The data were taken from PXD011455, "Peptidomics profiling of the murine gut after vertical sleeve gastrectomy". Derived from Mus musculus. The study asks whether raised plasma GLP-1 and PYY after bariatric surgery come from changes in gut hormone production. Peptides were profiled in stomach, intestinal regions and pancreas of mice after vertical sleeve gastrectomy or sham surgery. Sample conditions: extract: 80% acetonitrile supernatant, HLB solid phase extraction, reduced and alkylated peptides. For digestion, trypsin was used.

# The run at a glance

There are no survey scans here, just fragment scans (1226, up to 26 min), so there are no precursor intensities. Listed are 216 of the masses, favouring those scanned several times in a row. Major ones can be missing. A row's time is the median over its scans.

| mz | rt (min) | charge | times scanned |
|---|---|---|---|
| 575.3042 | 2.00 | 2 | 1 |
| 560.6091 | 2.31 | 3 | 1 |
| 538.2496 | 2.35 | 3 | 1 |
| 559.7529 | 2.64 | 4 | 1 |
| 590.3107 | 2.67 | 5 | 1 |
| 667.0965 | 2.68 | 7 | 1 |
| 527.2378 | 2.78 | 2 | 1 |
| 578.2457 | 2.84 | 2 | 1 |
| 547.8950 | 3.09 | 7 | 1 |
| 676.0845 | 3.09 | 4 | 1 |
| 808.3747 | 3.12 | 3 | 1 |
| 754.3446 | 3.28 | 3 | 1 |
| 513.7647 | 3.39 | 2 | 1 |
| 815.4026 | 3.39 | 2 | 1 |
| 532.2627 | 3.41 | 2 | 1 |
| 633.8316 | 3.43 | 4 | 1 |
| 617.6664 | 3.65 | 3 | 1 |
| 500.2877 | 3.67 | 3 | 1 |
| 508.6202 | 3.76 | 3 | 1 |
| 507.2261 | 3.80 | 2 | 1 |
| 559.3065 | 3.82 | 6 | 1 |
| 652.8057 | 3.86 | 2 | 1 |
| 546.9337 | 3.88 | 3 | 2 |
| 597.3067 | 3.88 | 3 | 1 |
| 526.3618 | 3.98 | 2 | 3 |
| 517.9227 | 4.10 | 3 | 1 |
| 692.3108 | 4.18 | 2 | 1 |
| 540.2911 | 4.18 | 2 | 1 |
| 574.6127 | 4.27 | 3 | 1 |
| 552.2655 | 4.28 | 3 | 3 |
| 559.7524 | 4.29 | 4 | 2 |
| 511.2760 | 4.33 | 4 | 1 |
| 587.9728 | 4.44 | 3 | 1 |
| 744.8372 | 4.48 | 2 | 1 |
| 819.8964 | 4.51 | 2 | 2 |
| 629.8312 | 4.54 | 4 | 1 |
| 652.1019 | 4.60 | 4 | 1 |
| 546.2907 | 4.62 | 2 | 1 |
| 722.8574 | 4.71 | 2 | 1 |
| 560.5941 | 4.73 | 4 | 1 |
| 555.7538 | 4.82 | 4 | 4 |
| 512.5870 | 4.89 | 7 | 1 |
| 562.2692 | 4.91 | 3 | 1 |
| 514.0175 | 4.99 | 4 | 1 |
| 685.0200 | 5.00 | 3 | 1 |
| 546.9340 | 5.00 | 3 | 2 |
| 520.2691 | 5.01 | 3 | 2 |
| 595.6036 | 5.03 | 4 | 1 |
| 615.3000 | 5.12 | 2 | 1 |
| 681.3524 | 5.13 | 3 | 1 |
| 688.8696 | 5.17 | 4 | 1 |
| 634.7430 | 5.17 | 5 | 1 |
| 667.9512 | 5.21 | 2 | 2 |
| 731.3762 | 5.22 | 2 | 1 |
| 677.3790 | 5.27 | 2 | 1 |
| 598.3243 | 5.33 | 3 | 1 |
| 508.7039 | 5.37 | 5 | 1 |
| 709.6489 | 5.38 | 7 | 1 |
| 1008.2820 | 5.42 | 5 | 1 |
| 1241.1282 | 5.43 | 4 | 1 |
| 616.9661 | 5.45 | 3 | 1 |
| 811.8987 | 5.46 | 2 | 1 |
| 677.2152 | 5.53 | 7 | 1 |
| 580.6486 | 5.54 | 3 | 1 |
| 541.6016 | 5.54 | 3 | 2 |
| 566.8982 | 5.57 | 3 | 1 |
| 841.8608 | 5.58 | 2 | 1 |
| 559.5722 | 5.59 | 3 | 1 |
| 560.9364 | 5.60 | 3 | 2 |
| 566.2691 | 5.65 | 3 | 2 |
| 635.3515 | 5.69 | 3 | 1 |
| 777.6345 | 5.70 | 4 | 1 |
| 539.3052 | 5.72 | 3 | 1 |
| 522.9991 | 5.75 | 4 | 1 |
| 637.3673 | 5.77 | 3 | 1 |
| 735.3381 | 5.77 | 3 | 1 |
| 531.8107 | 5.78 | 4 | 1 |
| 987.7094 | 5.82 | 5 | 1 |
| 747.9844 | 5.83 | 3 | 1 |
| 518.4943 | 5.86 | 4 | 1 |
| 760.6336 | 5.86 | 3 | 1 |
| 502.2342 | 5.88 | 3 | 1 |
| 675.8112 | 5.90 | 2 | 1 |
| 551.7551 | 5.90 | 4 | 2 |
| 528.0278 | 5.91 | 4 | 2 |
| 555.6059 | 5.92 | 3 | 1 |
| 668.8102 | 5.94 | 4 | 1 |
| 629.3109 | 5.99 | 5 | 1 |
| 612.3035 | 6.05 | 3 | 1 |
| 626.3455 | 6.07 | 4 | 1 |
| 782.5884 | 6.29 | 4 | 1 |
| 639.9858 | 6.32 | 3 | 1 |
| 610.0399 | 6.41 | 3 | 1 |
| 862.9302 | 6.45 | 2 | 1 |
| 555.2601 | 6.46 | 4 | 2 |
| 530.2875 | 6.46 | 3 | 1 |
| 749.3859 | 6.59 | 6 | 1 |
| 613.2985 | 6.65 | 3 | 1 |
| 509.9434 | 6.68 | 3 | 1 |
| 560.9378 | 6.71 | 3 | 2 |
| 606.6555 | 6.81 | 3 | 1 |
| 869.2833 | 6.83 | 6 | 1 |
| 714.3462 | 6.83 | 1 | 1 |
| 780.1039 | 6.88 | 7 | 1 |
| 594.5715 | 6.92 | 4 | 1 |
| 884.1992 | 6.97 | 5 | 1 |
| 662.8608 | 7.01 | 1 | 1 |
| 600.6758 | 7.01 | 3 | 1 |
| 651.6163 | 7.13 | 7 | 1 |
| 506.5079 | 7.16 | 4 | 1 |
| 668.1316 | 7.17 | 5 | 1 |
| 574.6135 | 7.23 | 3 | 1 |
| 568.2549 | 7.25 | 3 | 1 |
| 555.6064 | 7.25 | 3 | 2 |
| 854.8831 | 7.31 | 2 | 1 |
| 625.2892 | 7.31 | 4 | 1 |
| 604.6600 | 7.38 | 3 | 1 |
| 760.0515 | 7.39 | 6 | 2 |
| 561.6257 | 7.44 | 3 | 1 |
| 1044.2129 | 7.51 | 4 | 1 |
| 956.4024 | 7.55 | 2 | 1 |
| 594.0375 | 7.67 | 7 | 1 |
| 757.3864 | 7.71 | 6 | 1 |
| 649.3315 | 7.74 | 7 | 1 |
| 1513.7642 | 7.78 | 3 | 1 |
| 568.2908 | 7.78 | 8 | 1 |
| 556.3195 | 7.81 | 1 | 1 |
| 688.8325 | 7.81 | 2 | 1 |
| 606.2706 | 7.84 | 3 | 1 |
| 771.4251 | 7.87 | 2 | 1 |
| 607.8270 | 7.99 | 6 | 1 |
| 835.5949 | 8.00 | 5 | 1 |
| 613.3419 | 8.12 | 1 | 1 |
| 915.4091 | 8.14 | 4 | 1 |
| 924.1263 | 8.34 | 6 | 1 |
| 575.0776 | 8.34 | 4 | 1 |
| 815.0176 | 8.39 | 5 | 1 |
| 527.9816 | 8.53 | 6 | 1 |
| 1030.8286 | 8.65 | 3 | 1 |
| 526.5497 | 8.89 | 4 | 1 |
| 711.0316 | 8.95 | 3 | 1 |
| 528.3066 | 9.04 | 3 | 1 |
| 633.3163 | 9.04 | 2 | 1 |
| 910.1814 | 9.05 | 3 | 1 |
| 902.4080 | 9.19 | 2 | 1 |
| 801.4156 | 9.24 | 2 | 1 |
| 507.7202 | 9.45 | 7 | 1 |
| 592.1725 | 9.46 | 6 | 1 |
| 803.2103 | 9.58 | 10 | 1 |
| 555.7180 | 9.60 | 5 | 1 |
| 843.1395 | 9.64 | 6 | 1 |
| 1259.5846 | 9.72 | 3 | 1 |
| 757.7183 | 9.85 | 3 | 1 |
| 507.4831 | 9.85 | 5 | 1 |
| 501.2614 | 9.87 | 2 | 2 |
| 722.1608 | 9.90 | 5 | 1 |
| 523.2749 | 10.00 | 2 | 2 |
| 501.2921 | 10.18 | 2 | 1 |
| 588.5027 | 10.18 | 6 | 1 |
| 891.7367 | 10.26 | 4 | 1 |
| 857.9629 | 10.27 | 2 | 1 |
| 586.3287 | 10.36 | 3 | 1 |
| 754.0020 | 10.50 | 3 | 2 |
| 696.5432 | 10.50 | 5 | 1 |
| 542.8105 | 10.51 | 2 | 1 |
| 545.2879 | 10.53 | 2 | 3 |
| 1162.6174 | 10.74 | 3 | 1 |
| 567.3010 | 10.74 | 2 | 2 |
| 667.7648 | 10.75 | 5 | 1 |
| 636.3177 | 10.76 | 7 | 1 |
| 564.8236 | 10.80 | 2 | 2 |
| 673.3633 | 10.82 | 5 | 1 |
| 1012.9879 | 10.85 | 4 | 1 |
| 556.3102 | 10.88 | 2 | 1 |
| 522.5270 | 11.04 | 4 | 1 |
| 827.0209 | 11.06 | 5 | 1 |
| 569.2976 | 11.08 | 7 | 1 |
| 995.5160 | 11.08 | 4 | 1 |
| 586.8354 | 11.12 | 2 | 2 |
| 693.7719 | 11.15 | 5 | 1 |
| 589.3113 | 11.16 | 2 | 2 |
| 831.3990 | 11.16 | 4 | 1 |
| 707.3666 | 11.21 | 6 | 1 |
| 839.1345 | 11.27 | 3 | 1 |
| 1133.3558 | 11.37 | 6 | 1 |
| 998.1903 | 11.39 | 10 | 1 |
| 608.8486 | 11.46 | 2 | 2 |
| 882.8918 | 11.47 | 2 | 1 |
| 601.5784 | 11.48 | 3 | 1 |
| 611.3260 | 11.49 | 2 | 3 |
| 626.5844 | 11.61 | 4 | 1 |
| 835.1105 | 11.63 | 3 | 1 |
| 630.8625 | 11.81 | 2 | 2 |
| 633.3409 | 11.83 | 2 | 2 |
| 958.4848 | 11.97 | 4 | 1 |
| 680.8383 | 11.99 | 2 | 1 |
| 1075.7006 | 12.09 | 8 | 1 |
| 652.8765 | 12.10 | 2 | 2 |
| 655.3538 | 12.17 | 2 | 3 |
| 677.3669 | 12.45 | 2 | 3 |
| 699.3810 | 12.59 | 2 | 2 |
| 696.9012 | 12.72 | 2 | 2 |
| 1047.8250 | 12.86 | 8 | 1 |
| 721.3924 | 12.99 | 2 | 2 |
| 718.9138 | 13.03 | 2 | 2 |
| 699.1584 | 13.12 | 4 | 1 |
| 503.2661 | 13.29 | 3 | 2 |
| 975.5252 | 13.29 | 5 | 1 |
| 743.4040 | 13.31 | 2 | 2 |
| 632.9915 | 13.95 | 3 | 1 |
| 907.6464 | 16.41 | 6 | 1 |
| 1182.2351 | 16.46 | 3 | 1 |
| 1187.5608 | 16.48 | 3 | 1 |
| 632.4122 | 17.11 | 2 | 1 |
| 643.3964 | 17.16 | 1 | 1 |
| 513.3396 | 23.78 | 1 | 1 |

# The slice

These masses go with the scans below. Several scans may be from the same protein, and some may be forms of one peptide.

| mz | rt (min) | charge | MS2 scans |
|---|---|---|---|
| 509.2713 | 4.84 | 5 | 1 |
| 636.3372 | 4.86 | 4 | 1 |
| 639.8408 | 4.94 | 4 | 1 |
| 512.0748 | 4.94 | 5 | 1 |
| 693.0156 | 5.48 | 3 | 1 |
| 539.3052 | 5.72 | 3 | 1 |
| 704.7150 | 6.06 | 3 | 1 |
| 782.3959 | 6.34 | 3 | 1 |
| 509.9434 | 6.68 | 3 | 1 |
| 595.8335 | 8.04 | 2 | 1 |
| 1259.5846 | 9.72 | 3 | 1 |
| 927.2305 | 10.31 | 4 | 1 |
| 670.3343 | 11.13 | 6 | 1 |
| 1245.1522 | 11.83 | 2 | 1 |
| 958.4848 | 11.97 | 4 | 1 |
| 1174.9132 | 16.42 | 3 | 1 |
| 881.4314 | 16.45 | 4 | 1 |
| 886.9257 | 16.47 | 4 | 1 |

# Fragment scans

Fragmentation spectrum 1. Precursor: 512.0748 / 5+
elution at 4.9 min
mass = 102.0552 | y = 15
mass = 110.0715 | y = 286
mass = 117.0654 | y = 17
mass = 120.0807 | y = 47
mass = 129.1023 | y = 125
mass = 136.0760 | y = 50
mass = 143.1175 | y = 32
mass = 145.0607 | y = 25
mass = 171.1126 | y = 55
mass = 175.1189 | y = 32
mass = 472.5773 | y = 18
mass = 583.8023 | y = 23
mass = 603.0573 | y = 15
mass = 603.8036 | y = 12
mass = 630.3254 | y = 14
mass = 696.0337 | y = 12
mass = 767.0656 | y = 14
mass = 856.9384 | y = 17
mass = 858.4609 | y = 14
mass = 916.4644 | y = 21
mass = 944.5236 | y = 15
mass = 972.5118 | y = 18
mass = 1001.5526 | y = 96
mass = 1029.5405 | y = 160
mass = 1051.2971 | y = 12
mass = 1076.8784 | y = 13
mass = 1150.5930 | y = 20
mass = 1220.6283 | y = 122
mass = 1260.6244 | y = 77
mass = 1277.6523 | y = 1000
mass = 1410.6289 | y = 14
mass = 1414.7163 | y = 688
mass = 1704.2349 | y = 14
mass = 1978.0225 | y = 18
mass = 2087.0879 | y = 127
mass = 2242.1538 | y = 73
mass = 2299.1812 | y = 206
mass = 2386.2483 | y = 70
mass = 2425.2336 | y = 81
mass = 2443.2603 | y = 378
Matched peaks: 175.1189 is y1 +R | 1220.6283 is y13 | 1277.6523 is y14 +G | 1414.7163 is y15 +H | 696.0337 is y21³⁺ | 2242.1538 is y23 +GV | 2299.1812 is y24 +G | 767.0656 is y24³⁺ | 2386.2483 is y25 +S | 2443.2603 is y26 +G | 171.1126 is b2 +IG | 1029.5405 is b11 | 944.5236 is y9-H2O | 1001.5526 is y10-H2O | 1260.6244 is y14-NH3 | 630.3254 is y14-H2O²⁺ | 2425.2336 is y26-H2O | 143.1175 is a2 | 117.0654 is internal GS-CO | 145.0607 is internal GS | 110.0715 is immonium H | 120.0807 is immonium F
Proposed peptide: IGSGGVFRAPSIHGGSGGR[Methyl]GVSVSSTR [30%]

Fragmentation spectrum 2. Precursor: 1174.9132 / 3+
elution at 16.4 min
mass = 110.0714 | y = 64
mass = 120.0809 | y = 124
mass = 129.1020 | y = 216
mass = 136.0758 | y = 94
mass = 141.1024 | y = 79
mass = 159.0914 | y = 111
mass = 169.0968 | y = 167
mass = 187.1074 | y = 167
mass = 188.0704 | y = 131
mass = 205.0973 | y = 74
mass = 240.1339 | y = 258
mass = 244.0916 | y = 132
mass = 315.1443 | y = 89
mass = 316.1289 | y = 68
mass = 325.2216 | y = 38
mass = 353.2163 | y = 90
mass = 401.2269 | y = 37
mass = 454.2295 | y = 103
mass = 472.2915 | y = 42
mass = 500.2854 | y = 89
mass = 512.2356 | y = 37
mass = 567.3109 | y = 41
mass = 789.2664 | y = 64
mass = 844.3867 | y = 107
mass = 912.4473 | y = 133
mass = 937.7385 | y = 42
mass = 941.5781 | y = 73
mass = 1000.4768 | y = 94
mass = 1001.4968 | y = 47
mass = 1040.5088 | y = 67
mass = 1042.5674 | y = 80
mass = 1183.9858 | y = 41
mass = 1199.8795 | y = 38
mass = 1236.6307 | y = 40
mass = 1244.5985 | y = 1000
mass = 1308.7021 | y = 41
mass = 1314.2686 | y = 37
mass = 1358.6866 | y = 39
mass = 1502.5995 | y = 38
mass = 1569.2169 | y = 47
Matched peaks: 205.0973 is y1 +W | 844.3867 is y7 | 1000.4768 is y8 +R | 1244.5985 is y10 +PF | 454.2295 is b5 | 567.3109 is b6 +L | 315.1443 is y2-H2O | 316.1289 is y2-NH3 | 187.1074 is a2 | 141.1024 is internal PA-CO | 169.0968 is internal PA | 240.1339 is internal PAA | 244.0916 is internal EN | 353.2163 is internal PAAL | 401.2269 is internal PFR | 500.2854 is internal PAALF | 512.2356 is internal PEGLD | 120.0809 is immonium F | 159.0914 is immonium W
Proposed peptide: DVPAALFSKLLFTDDSDSENLPFRPEGLDQW [60%]

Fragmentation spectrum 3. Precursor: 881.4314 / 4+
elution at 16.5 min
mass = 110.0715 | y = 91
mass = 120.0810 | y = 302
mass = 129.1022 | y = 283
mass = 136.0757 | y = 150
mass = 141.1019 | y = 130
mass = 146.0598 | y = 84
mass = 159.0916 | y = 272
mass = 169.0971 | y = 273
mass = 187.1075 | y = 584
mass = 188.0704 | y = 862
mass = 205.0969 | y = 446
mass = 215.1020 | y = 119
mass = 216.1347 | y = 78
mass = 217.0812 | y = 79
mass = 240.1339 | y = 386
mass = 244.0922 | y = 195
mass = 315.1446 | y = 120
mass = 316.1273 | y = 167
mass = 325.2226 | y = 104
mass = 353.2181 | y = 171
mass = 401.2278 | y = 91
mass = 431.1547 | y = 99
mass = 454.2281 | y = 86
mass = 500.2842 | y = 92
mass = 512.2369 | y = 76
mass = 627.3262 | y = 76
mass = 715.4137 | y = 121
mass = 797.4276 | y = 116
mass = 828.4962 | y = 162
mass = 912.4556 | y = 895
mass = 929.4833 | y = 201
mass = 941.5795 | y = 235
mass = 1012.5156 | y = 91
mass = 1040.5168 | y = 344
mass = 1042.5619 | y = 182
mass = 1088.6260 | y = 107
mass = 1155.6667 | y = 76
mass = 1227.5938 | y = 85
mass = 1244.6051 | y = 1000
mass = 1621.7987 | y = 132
Matched peaks: 205.0969 is y1 +W | 1244.6051 is y10 | 215.1020 is b2 +DV | 454.2281 is b5 +PAA | 1155.6667 is b11 | 315.1446 is y2-H2O | 316.1273 is y2-NH3 | 431.1547 is y3-NH3 | 187.1075 is a2 | 240.1339 is internal PAA | 353.2181 is internal PAAL | 401.2278 is internal PFR | 500.2842 is internal PAALF | 512.2369 is internal PEGLD | 627.3262 is internal PFRPE | 120.0810 is immonium F | 159.0916 is immonium W
Proposed peptide: DVPAALFSKLLFTDDSDSENLPFRPEGLDQW [60%]

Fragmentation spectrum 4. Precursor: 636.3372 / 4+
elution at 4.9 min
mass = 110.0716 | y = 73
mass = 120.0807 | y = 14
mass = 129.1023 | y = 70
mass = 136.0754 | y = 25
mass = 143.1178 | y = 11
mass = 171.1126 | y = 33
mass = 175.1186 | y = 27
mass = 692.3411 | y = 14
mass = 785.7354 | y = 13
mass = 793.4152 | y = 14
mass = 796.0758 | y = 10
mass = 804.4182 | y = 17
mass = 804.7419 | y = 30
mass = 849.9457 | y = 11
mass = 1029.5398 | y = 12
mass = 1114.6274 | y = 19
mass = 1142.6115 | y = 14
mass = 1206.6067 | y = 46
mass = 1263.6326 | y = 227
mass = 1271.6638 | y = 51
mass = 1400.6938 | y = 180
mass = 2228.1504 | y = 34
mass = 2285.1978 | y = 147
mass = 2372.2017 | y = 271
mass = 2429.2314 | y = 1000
Matched peaks: 175.1186 is y1 +R | 1206.6067 is y13 | 1263.6326 is y14 +G | 1400.6938 is y15 +H | 2228.1504 is y23 | 2285.1978 is y24 +G | 2372.2017 is y25 +S | 2429.2314 is y26 +G | 171.1126 is b2 +IG | 1029.5398 is b11 | 1142.6115 is b12 +I | 692.3411 is y15-NH3²⁺ | 143.1178 is a2 | 1114.6274 is a12 | 1271.6638 is p²⁺ | 110.0716 is immonium H | 120.0807 is immonium F
Proposed peptide: IGSGGVFRAPSIHGGSGGRGVSVSSTR [90%]

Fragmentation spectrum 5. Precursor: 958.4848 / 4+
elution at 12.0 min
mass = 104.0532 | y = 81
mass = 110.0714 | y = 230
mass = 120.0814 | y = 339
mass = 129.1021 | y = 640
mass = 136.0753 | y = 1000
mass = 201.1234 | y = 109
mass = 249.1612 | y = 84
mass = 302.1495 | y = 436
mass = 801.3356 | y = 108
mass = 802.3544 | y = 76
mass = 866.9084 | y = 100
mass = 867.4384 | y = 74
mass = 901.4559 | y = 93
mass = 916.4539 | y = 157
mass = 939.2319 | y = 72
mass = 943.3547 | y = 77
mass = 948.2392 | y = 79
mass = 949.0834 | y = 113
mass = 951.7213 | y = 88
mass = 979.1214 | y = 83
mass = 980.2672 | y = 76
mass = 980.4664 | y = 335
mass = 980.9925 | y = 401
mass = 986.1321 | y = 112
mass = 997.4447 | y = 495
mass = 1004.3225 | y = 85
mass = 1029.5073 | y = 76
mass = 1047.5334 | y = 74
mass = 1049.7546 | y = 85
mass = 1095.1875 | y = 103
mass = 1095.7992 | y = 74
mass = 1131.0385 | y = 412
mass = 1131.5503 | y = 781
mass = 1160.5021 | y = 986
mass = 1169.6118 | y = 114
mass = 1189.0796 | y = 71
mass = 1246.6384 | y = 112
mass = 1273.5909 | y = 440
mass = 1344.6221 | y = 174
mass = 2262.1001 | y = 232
Matched peaks: 302.1495 is y2 +PW | 1131.0385 is y20²⁺ | 801.3356 is b8 | 997.4447 is b10 +PV | 1160.5021 is b11 +Y | 1273.5909 is b12 +L | 1344.6221 is b13 +A | 867.4384 is y15-H2O²⁺ | 110.0714 is immonium H | 120.0814 is immonium F | 136.0753 is immonium Y
Proposed peptide: SPEEGAETPVYLALLPPDAEGPHGQFVQDKKVEPW [60%]

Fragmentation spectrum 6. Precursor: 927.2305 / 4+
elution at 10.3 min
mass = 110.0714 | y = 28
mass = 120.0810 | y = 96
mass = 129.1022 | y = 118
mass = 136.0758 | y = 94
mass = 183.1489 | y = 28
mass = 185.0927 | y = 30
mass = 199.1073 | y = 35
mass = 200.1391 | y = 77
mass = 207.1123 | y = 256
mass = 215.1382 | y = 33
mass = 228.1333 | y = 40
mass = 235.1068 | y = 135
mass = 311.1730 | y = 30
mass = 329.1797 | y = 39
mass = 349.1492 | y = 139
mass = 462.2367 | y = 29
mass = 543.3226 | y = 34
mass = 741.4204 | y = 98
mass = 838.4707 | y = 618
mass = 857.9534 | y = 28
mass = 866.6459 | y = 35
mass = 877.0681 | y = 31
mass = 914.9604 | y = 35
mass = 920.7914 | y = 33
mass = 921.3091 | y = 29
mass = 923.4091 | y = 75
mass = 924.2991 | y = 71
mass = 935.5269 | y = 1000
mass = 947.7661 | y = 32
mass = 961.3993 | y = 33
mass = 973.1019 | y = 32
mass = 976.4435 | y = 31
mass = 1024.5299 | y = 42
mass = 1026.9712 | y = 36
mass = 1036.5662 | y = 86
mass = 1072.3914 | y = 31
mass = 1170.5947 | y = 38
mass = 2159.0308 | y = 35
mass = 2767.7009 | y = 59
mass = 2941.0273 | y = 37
Matched peaks: 543.3226 is y5 | 741.4204 is y7 +PT | 838.4707 is y8 +P | 935.5269 is y9 +P | 1036.5662 is y10 +T | 235.1068 is b2 +SF | 349.1492 is b3 +N | 462.2367 is b4 +L | 207.1123 is a2 | 199.1073 is internal TP | 200.1391 is internal NL-CO | 215.1382 is internal LT | 228.1333 is internal NL | 329.1797 is internal NLT | 110.0714 is immonium H | 120.0810 is immonium F | 136.0758 is immonium Y
Proposed peptide: SFNLTAGSLESTEYTYVHKVQGTGVTPPPTPLGTR [60%]

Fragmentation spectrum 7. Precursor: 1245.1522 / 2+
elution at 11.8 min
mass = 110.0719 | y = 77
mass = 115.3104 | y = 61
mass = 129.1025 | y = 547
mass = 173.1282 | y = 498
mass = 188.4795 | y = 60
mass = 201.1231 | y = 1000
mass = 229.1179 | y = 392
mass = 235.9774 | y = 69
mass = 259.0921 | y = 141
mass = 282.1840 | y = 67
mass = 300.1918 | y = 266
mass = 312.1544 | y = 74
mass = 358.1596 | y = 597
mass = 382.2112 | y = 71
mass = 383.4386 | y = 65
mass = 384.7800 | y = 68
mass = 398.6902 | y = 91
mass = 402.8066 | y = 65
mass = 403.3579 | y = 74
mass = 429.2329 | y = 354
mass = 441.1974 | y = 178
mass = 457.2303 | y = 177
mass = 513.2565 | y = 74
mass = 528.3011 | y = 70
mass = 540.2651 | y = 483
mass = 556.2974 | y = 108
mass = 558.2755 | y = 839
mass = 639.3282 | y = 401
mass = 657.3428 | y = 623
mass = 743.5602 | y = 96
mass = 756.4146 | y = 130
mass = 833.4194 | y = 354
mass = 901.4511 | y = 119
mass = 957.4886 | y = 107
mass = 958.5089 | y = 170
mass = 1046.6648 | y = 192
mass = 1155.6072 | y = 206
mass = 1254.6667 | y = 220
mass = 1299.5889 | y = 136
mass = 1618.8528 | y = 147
Matched peaks: 833.4194 is y7 | 1618.8528 is y15 | 201.1231 is b2 +TV | 300.1918 is b3 +V | 429.2329 is b4 +E | 558.2755 is b5 +E | 657.3428 is b6 +V | 756.4146 is b7 +V | 1155.6072 is b11 | 957.4886 is b18²⁺ | 282.1840 is b3-H2O | 540.2651 is b5-H2O | 639.3282 is b6-H2O | 173.1282 is a2 | 229.1179 is internal VE | 259.0921 is internal EE | 358.1596 is internal VEE | 457.2303 is internal VVEE
Proposed peptide: TVVEEVVDGKVVSSEVKEIEESV [90%]

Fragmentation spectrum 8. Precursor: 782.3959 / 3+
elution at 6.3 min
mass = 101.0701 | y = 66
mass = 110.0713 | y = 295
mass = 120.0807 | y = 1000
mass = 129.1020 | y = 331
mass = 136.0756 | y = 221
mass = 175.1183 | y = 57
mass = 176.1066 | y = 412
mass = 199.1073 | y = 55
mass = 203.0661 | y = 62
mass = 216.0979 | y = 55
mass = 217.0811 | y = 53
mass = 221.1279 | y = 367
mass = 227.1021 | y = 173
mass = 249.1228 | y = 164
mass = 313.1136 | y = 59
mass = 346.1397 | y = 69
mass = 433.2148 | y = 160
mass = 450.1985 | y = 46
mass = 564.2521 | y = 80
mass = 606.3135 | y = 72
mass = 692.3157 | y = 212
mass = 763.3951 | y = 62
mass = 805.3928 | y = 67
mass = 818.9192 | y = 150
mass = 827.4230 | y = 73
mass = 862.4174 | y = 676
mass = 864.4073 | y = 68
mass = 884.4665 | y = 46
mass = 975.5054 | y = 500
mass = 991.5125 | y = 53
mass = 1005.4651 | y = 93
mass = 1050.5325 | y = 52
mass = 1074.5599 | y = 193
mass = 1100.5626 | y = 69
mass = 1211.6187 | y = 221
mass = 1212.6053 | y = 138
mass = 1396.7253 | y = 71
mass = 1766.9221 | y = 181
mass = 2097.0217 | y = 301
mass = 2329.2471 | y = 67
Matched peaks: 175.1183 is y1 +R | 433.2148 is y4 +GSN | 564.2521 is y5 +M | 805.3928 is y7 +LQ | 862.4174 is y8 +G | 975.5054 is y9 +I | 1074.5599 is y10 +V | 1211.6187 is y11 +H | 606.3135 is y11²⁺ | 1396.7253 is y13 +GK | 763.3951 is y14²⁺ +E | 1766.9221 is y16 +LQ | 991.5125 is y18²⁺ +SQ | 2097.0217 is y19 +D | 249.1228 is b2 +FT | 692.3157 is b6 | 827.4230 is b15²⁺ | 346.1397 is b3-H2O | 818.9192 is b15-NH3²⁺ | 221.1279 is a2 | 203.0661 is internal DS | 216.0979 is internal SQ | 217.0811 is internal TD | 101.0701 is immonium Q | 110.0713 is immonium H | 120.0807 is immonium F
Proposed peptide: FTDSQLQEGKHVIGLQMGSNR [99%]

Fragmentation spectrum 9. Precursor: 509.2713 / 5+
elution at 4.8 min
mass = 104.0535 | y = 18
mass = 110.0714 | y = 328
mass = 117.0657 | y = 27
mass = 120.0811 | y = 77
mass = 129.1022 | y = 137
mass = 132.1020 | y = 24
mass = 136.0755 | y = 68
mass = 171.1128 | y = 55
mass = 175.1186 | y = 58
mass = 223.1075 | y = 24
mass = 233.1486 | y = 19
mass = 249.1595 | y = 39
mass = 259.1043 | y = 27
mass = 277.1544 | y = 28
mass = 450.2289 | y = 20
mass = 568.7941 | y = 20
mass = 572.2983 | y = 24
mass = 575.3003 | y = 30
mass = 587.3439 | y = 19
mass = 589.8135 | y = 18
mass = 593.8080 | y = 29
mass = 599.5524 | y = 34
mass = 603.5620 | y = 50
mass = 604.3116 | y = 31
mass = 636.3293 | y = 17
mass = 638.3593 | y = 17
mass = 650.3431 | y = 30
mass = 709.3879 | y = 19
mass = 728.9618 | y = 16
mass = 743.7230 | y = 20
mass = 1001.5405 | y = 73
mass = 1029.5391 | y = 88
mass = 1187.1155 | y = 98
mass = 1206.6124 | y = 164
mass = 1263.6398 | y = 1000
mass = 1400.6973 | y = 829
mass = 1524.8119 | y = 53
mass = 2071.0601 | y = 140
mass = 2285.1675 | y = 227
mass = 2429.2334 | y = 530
Same neutral mass as scan 4, in a different charge state and at about the same time. Recurring here: that scan's b2, b11, y1, y13, y14, y15, y24 and y26.
Matched peaks: 175.1186 is y1 +R | 450.2289 is y4 +SST | 636.3293 is y6 +SV | 575.3003 is y12²⁺ | 1206.6124 is y13 +G | 1263.6398 is y14 +G | 1400.6973 is y15 +H | 2285.1675 is y24 | 2429.2334 is y26 +GS | 171.1128 is b2 +IG | 1029.5391 is b11 | 259.1043 is internal GSGG | 110.0714 is immonium H | 120.0811 is immonium F
Proposed peptide: IGSGGVFRAPSIHGGSGGRGVSVSSTR [90%]

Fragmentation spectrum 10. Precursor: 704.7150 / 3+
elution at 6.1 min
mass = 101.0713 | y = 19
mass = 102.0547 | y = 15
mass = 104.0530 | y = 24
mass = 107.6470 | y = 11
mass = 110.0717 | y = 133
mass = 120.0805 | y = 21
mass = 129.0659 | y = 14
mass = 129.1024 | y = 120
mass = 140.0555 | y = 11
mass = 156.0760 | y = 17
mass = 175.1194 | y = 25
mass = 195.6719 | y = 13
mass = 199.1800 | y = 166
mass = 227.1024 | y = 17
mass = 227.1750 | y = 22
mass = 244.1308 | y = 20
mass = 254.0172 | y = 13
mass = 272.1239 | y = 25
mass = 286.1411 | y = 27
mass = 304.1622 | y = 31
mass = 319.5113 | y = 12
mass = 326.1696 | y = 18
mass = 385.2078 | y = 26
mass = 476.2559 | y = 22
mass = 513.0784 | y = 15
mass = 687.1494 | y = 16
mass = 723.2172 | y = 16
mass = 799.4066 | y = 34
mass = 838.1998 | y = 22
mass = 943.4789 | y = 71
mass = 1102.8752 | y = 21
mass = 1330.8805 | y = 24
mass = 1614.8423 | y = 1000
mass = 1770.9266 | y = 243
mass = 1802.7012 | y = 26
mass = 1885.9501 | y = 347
Matched peaks: 175.1194 is y1 +R | 304.1622 is y2 +E | 1614.8423 is y13 | 1770.9266 is y15 +GV | 1885.9501 is y16 +D | 943.4789 is y16²⁺ | 227.1750 is b2 +II | 799.4066 is y13-NH3²⁺ | 199.1800 is a2 | 272.1239 is internal DGV | 286.1411 is internal IDG | 326.1696 is internal PVE | 385.2078 is internal IDGV | 101.0713 is immonium Q | 102.0547 is immonium E
Proposed peptide: IIDGVPVEITEKQTREER [85%]

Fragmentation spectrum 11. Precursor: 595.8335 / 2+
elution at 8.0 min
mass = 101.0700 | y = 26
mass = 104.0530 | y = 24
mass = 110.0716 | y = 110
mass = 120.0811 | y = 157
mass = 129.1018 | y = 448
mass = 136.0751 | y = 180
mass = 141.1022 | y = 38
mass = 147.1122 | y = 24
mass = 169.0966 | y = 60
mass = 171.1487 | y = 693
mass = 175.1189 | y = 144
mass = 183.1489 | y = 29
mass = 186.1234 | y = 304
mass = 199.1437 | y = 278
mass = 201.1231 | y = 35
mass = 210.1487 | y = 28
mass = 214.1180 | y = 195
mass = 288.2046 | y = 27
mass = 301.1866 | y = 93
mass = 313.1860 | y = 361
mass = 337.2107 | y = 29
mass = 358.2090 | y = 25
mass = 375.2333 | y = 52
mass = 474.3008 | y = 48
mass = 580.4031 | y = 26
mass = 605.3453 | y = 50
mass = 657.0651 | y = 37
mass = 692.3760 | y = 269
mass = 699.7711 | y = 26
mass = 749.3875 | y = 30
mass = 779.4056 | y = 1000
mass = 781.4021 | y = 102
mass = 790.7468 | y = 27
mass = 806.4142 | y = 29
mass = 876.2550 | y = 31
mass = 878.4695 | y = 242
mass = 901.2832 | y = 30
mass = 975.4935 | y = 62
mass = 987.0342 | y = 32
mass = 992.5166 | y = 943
Matched peaks: 175.1189 is y1 +R | 288.2046 is y2 +L | 375.2333 is y3 +S | 474.3008 is y4 +V | 605.3453 is y5 +M | 692.3760 is y6 +S | 779.4056 is y7 +S | 878.4695 is y8 +V | 992.5166 is y9 +N | 199.1437 is b2 +VV | 313.1860 is b3 +N | 358.2090 is y3-NH3 | 975.4935 is y9-NH3 | 171.1487 is a2 | 186.1234 is internal VN-CO | 201.1231 is internal SL | 214.1180 is internal VN | 104.0530 is immonium M
Proposed peptide: VVNVSSMVSLR [99%]

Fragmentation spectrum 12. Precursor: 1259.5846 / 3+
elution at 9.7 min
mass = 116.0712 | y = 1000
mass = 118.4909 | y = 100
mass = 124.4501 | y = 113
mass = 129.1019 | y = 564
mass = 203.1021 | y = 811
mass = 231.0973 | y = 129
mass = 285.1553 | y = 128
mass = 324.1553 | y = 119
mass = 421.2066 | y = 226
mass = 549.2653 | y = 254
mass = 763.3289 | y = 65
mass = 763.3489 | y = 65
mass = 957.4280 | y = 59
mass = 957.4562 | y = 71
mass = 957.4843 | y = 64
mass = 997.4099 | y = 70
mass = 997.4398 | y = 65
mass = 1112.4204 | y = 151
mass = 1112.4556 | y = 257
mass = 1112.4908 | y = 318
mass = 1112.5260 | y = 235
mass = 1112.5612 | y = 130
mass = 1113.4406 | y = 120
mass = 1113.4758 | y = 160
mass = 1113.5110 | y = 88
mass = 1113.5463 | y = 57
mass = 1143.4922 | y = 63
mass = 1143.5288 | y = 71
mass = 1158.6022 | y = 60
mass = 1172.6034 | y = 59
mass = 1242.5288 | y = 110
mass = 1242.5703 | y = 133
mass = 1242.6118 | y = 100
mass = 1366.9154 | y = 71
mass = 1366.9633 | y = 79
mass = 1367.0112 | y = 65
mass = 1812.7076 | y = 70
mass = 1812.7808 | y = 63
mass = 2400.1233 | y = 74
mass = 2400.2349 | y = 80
Matched peaks: 116.0712 is y1 +P | 203.1021 is y2 +S | 1112.4908 is y10 | 285.1553 is b4 | 957.4843 is b11 | 1143.5288 is b13 +GE | 1242.6118 is b14 +V | 997.4398 is y9-H2O | 129.1019 is a2 | 231.0973 is internal TE | 324.1553 is internal EPP | 421.2066 is internal EPPP | 549.2653 is internal PPPEQ
Proposed peptide: VGGAKPAGGDFGEVLNSTANATSTMTTEPPPEQMTESP [60%]

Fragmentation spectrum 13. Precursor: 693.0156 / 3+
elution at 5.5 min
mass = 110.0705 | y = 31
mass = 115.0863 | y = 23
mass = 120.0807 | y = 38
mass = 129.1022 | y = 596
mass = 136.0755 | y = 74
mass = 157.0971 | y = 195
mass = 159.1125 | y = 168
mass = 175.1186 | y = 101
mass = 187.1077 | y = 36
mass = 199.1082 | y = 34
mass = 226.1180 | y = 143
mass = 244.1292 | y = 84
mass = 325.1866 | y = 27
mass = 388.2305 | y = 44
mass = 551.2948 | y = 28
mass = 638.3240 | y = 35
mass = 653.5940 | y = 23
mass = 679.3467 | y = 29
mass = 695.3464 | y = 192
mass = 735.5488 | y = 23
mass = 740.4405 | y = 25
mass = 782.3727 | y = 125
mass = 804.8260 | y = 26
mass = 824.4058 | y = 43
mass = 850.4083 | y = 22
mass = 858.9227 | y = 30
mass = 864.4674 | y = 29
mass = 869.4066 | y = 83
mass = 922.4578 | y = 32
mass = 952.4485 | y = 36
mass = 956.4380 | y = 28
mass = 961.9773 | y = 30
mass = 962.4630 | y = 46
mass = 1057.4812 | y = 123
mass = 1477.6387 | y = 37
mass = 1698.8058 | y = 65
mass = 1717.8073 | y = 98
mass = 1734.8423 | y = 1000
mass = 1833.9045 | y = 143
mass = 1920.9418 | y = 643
Matched peaks: 175.1186 is y1 +R | 388.2305 is y4 +GGV | 551.2948 is y5 +Y | 638.3240 is y6 +S | 695.3464 is y7 +G | 782.3727 is y8 +S | 869.4066 is y9 +S | 956.4380 is y10 +S | 1057.4812 is y11 +T | 824.4058 is y16²⁺ | 1734.8423 is y17 +S | 1833.9045 is y18 +V | 1920.9418 is y19 +S | 157.0971 is b2 +GV | 244.1292 is b3 +S | 1717.8073 is y17-NH3 | 858.9227 is y17-H2O²⁺ | 952.4485 is y19-NH3²⁺ | 226.1180 is b3-H2O | 325.1866 is b4-H2O | 129.1022 is a2 | 159.1125 is internal VS-CO | 187.1077 is internal VS | 120.0807 is immonium F | 136.0755 is immonium Y
Proposed peptide: GVSVSSTRFVTSSSGSYGGVR [99%]

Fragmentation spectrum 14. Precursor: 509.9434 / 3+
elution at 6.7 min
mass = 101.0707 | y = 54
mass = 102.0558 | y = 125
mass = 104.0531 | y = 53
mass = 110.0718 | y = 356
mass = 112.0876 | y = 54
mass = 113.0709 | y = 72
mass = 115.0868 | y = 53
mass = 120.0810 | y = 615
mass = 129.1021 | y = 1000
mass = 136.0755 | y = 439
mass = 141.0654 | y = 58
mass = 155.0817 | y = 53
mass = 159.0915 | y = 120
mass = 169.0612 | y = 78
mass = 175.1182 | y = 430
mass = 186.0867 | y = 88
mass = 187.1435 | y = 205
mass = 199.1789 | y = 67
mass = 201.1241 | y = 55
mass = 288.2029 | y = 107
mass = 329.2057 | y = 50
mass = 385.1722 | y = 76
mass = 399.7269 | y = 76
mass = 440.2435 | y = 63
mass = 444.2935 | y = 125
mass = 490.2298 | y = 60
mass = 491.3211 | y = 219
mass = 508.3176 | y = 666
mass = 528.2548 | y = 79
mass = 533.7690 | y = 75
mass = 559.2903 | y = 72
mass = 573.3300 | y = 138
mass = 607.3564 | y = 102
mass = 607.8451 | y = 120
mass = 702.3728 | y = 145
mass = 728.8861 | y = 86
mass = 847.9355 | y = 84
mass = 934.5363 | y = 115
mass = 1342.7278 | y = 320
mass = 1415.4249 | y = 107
Matched peaks: 175.1182 is y1 +R | 288.2029 is y2 +L | 444.2935 is y4 +GV | 573.3300 is y5 +E | 702.3728 is y6 +E | 607.3564 is y10²⁺ | 1342.7278 is y11 +E | 728.8861 is y12²⁺ +N | 186.0867 is b2 +AN | 399.7269 is y7-NH3²⁺ | 169.0612 is b2-NH3 | 533.7690 is b9-H2O²⁺ | 102.0558 is immonium E | 112.0876 is immonium R-NH3
Proposed peptide: ANEERLLEEGVLR [99%]

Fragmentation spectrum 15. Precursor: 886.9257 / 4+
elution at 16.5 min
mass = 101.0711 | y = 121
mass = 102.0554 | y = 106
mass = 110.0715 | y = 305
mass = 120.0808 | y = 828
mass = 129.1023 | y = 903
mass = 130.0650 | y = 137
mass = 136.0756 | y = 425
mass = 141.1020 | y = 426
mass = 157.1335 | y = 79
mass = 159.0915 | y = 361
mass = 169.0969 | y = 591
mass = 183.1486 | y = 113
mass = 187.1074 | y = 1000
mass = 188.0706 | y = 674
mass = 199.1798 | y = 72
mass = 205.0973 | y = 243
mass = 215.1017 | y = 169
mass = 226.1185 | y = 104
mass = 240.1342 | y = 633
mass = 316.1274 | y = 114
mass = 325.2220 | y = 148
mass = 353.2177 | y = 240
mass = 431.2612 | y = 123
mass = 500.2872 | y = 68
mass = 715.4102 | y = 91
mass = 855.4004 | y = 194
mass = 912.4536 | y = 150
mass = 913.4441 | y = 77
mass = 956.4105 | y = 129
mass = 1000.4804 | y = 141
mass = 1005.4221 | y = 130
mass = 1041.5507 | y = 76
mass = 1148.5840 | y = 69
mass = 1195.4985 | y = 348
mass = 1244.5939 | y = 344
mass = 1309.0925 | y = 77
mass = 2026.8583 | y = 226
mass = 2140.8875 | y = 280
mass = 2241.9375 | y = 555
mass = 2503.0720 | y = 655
Matched peaks: 205.0973 is y1 +W | 1000.4804 is y8 | 1244.5939 is y10 +PF | 855.4004 is y14²⁺ | 956.4105 is y16²⁺ +SD | 2026.8583 is y17 +D | 1195.4985 is y20²⁺ +FTD | 2503.0720 is y21 +L | 215.1017 is b2 +DV | 316.1274 is y2-NH3 | 1005.4221 is y17-NH3²⁺ | 187.1074 is a2 | 141.1020 is internal PA-CO | 169.0969 is internal PA | 240.1342 is internal PAA | 353.2177 is internal PAAL | 101.0711 is immonium Q | 102.0554 is immonium E | 120.0808 is immonium F | 159.0915 is immonium W
Proposed peptide: DVPAALFSKLLFTDDSDSENLPFRPEGLDQW, carrying a sodium ion in place of a proton (+21.982 Da) at an undetermined site [40%]

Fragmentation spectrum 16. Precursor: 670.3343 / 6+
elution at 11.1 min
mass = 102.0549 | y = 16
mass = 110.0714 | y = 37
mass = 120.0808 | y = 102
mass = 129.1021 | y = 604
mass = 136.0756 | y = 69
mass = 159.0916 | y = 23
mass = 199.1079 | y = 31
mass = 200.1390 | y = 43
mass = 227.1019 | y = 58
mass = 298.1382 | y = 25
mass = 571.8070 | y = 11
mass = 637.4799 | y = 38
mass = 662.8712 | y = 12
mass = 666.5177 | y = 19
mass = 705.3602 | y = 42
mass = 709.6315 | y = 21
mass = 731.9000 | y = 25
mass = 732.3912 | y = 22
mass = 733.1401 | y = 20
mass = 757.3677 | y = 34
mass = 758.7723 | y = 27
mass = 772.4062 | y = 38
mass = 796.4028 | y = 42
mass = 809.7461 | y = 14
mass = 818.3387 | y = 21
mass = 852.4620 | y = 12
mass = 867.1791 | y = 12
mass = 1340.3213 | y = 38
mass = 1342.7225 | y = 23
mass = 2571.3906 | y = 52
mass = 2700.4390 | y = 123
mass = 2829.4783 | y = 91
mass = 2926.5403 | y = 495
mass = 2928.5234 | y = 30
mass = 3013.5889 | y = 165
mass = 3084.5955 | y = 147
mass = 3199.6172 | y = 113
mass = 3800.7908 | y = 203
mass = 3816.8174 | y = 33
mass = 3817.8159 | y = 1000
Matched peaks: none made
Proposed peptide: not identified

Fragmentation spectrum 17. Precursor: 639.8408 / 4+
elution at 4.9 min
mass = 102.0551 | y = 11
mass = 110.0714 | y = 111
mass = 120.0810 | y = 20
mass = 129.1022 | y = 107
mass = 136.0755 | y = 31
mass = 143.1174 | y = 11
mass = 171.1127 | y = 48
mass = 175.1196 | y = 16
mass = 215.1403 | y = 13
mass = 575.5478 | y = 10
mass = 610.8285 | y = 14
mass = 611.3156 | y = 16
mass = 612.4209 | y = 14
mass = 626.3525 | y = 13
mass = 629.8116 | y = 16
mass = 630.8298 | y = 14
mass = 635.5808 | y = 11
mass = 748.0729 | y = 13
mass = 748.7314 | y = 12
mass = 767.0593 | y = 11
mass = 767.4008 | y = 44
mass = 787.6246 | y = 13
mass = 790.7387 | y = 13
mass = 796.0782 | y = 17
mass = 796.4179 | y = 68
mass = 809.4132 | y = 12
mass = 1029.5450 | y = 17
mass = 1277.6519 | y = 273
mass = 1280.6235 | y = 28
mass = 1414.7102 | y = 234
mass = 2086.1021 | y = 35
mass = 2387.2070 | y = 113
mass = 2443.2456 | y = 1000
Matched peaks: 175.1196 is y1 +R | 610.8285 is y13²⁺ | 1277.6519 is y14 +G | 1414.7102 is y15 +H | 2086.1021 is y21 | 748.0729 is y23³⁺ +GV | 767.0593 is y24³⁺ +G | 796.0782 is y25³⁺ +S | 2443.2456 is y26 +G | 171.1127 is b2 +IG | 1029.5450 is b11 | 143.1174 is a2 | 635.5808 is p-NH3⁴⁺ | 110.0714 is immonium H | 120.0810 is immonium F
Proposed peptide: IGSGGVFRAPSIHGGSGGR[Methyl]GVSVSSTR [30%]

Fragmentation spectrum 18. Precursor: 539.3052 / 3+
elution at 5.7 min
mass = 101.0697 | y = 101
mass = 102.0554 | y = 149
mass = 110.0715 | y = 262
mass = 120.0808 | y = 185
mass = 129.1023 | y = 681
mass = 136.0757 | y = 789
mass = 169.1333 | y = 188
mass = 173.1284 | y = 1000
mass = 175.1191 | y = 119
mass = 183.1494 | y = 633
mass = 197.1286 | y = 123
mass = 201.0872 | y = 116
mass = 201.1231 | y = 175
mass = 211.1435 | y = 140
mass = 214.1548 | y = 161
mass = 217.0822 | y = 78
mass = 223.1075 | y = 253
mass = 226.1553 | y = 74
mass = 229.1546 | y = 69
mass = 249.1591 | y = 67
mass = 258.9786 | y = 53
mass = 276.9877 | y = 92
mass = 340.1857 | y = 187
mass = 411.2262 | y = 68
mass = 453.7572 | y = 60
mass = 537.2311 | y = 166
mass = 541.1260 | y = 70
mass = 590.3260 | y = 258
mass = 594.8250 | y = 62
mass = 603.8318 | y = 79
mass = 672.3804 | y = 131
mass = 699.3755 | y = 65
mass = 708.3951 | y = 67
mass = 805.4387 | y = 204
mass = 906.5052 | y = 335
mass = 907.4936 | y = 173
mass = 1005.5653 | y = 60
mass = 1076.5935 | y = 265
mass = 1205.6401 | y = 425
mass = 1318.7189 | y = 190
Matched peaks: 175.1191 is y1 +R | 590.3260 is y5 | 805.4387 is y7 +SK | 906.5052 is y8 +T | 453.7572 is y8²⁺ | 1005.5653 is y9 +V | 1076.5935 is y10 +A | 1205.6401 is y11 +E | 1318.7189 is y12 +I | 708.3951 is y13²⁺ +P | 201.1231 is b2 +TV | 594.8250 is y11-NH3²⁺ | 173.1284 is a2 | 340.1857 is internal PIE | 411.2262 is internal PIEA | 102.0554 is immonium E
Proposed peptide: TVPIEAVTSKTSNIR [99%]

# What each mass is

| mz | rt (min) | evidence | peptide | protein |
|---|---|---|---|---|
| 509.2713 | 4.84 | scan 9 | IGSGGVFRAPSIHGGSGGRGVSVSSTR | Krt19 (or a close relative) |
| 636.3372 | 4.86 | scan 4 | IGSGGVFRAPSIHGGSGGRGVSVSSTR | Krt19 (or a close relative) |
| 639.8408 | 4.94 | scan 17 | IGSGGVFRAPSIHGGSGGR[Methyl]GVSVSSTR (only a guess) | Krt19 (or a close relative), if the peptide is right |
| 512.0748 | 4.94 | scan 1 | IGSGGVFRAPSIHGGSGGR[Methyl]GVSVSSTR (only a guess) | Krt19 (or a close relative), if the peptide is right |
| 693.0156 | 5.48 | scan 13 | GVSVSSTRFVTSSSGSYGGVR | Krt19 (or a close relative) |
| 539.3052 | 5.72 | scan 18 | TVPIEAVTSKTSNIR | Cttn |
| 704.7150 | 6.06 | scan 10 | IIDGVPVEITEKQTREER | Postn |
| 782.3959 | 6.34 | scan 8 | FTDSQLQEGKHVIGLQMGSNR | Tagln |
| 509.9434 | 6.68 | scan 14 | ANEERLLEEGVLR | Pdxdc1 |
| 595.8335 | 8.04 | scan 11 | VVNVSSMVSLR | Cbr1 |
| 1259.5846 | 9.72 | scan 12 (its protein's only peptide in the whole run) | VGGAKPAGGDFGEVLNSTANATSTMTTEPPPEQMTESP (uncertain) | Tpd52, if the peptide is right (rests on one peptide) |
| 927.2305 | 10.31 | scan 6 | SFNLTAGSLESTEYTYVHKVQGTGVTPPPTPLGTR (uncertain) | Pdxdc1, if the peptide is right |
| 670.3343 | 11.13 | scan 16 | unlabelled | - |
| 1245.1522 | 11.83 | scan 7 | TVVEEVVDGKVVSSEVKEIEESV | Krt20 (or a close relative) |
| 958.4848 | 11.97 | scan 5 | SPEEGAETPVYLALLPPDAEGPHGQFVQDKKVEPW (uncertain) | Cbr1, if the peptide is right |
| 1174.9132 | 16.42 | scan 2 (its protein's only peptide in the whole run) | DVPAALFSKLLFTDDSDSENLPFRPEGLDQW (uncertain) | Pyy, if the peptide is right (rests on one peptide) |
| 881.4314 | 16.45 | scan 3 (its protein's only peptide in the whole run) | DVPAALFSKLLFTDDSDSENLPFRPEGLDQW (uncertain) | Pyy, if the peptide is right (rests on one peptide) |
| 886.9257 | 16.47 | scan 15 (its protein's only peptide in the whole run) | DVPAALFSKLLFTDDSDSENLPFRPEGLDQW and a sodium ion in place of a proton (+21.982 Da), position not fixed by the fragments (only a guess) | Pyy, if the peptide is right (rests on one peptide) |

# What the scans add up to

- Scans 4, 9 and 13: 2 peptides of Keratin, type I cytoskeletal 19 (Krt19, P19001). These scans cover residues 25-64 of its 403 residues. Scans 1 and 17 may belong here too.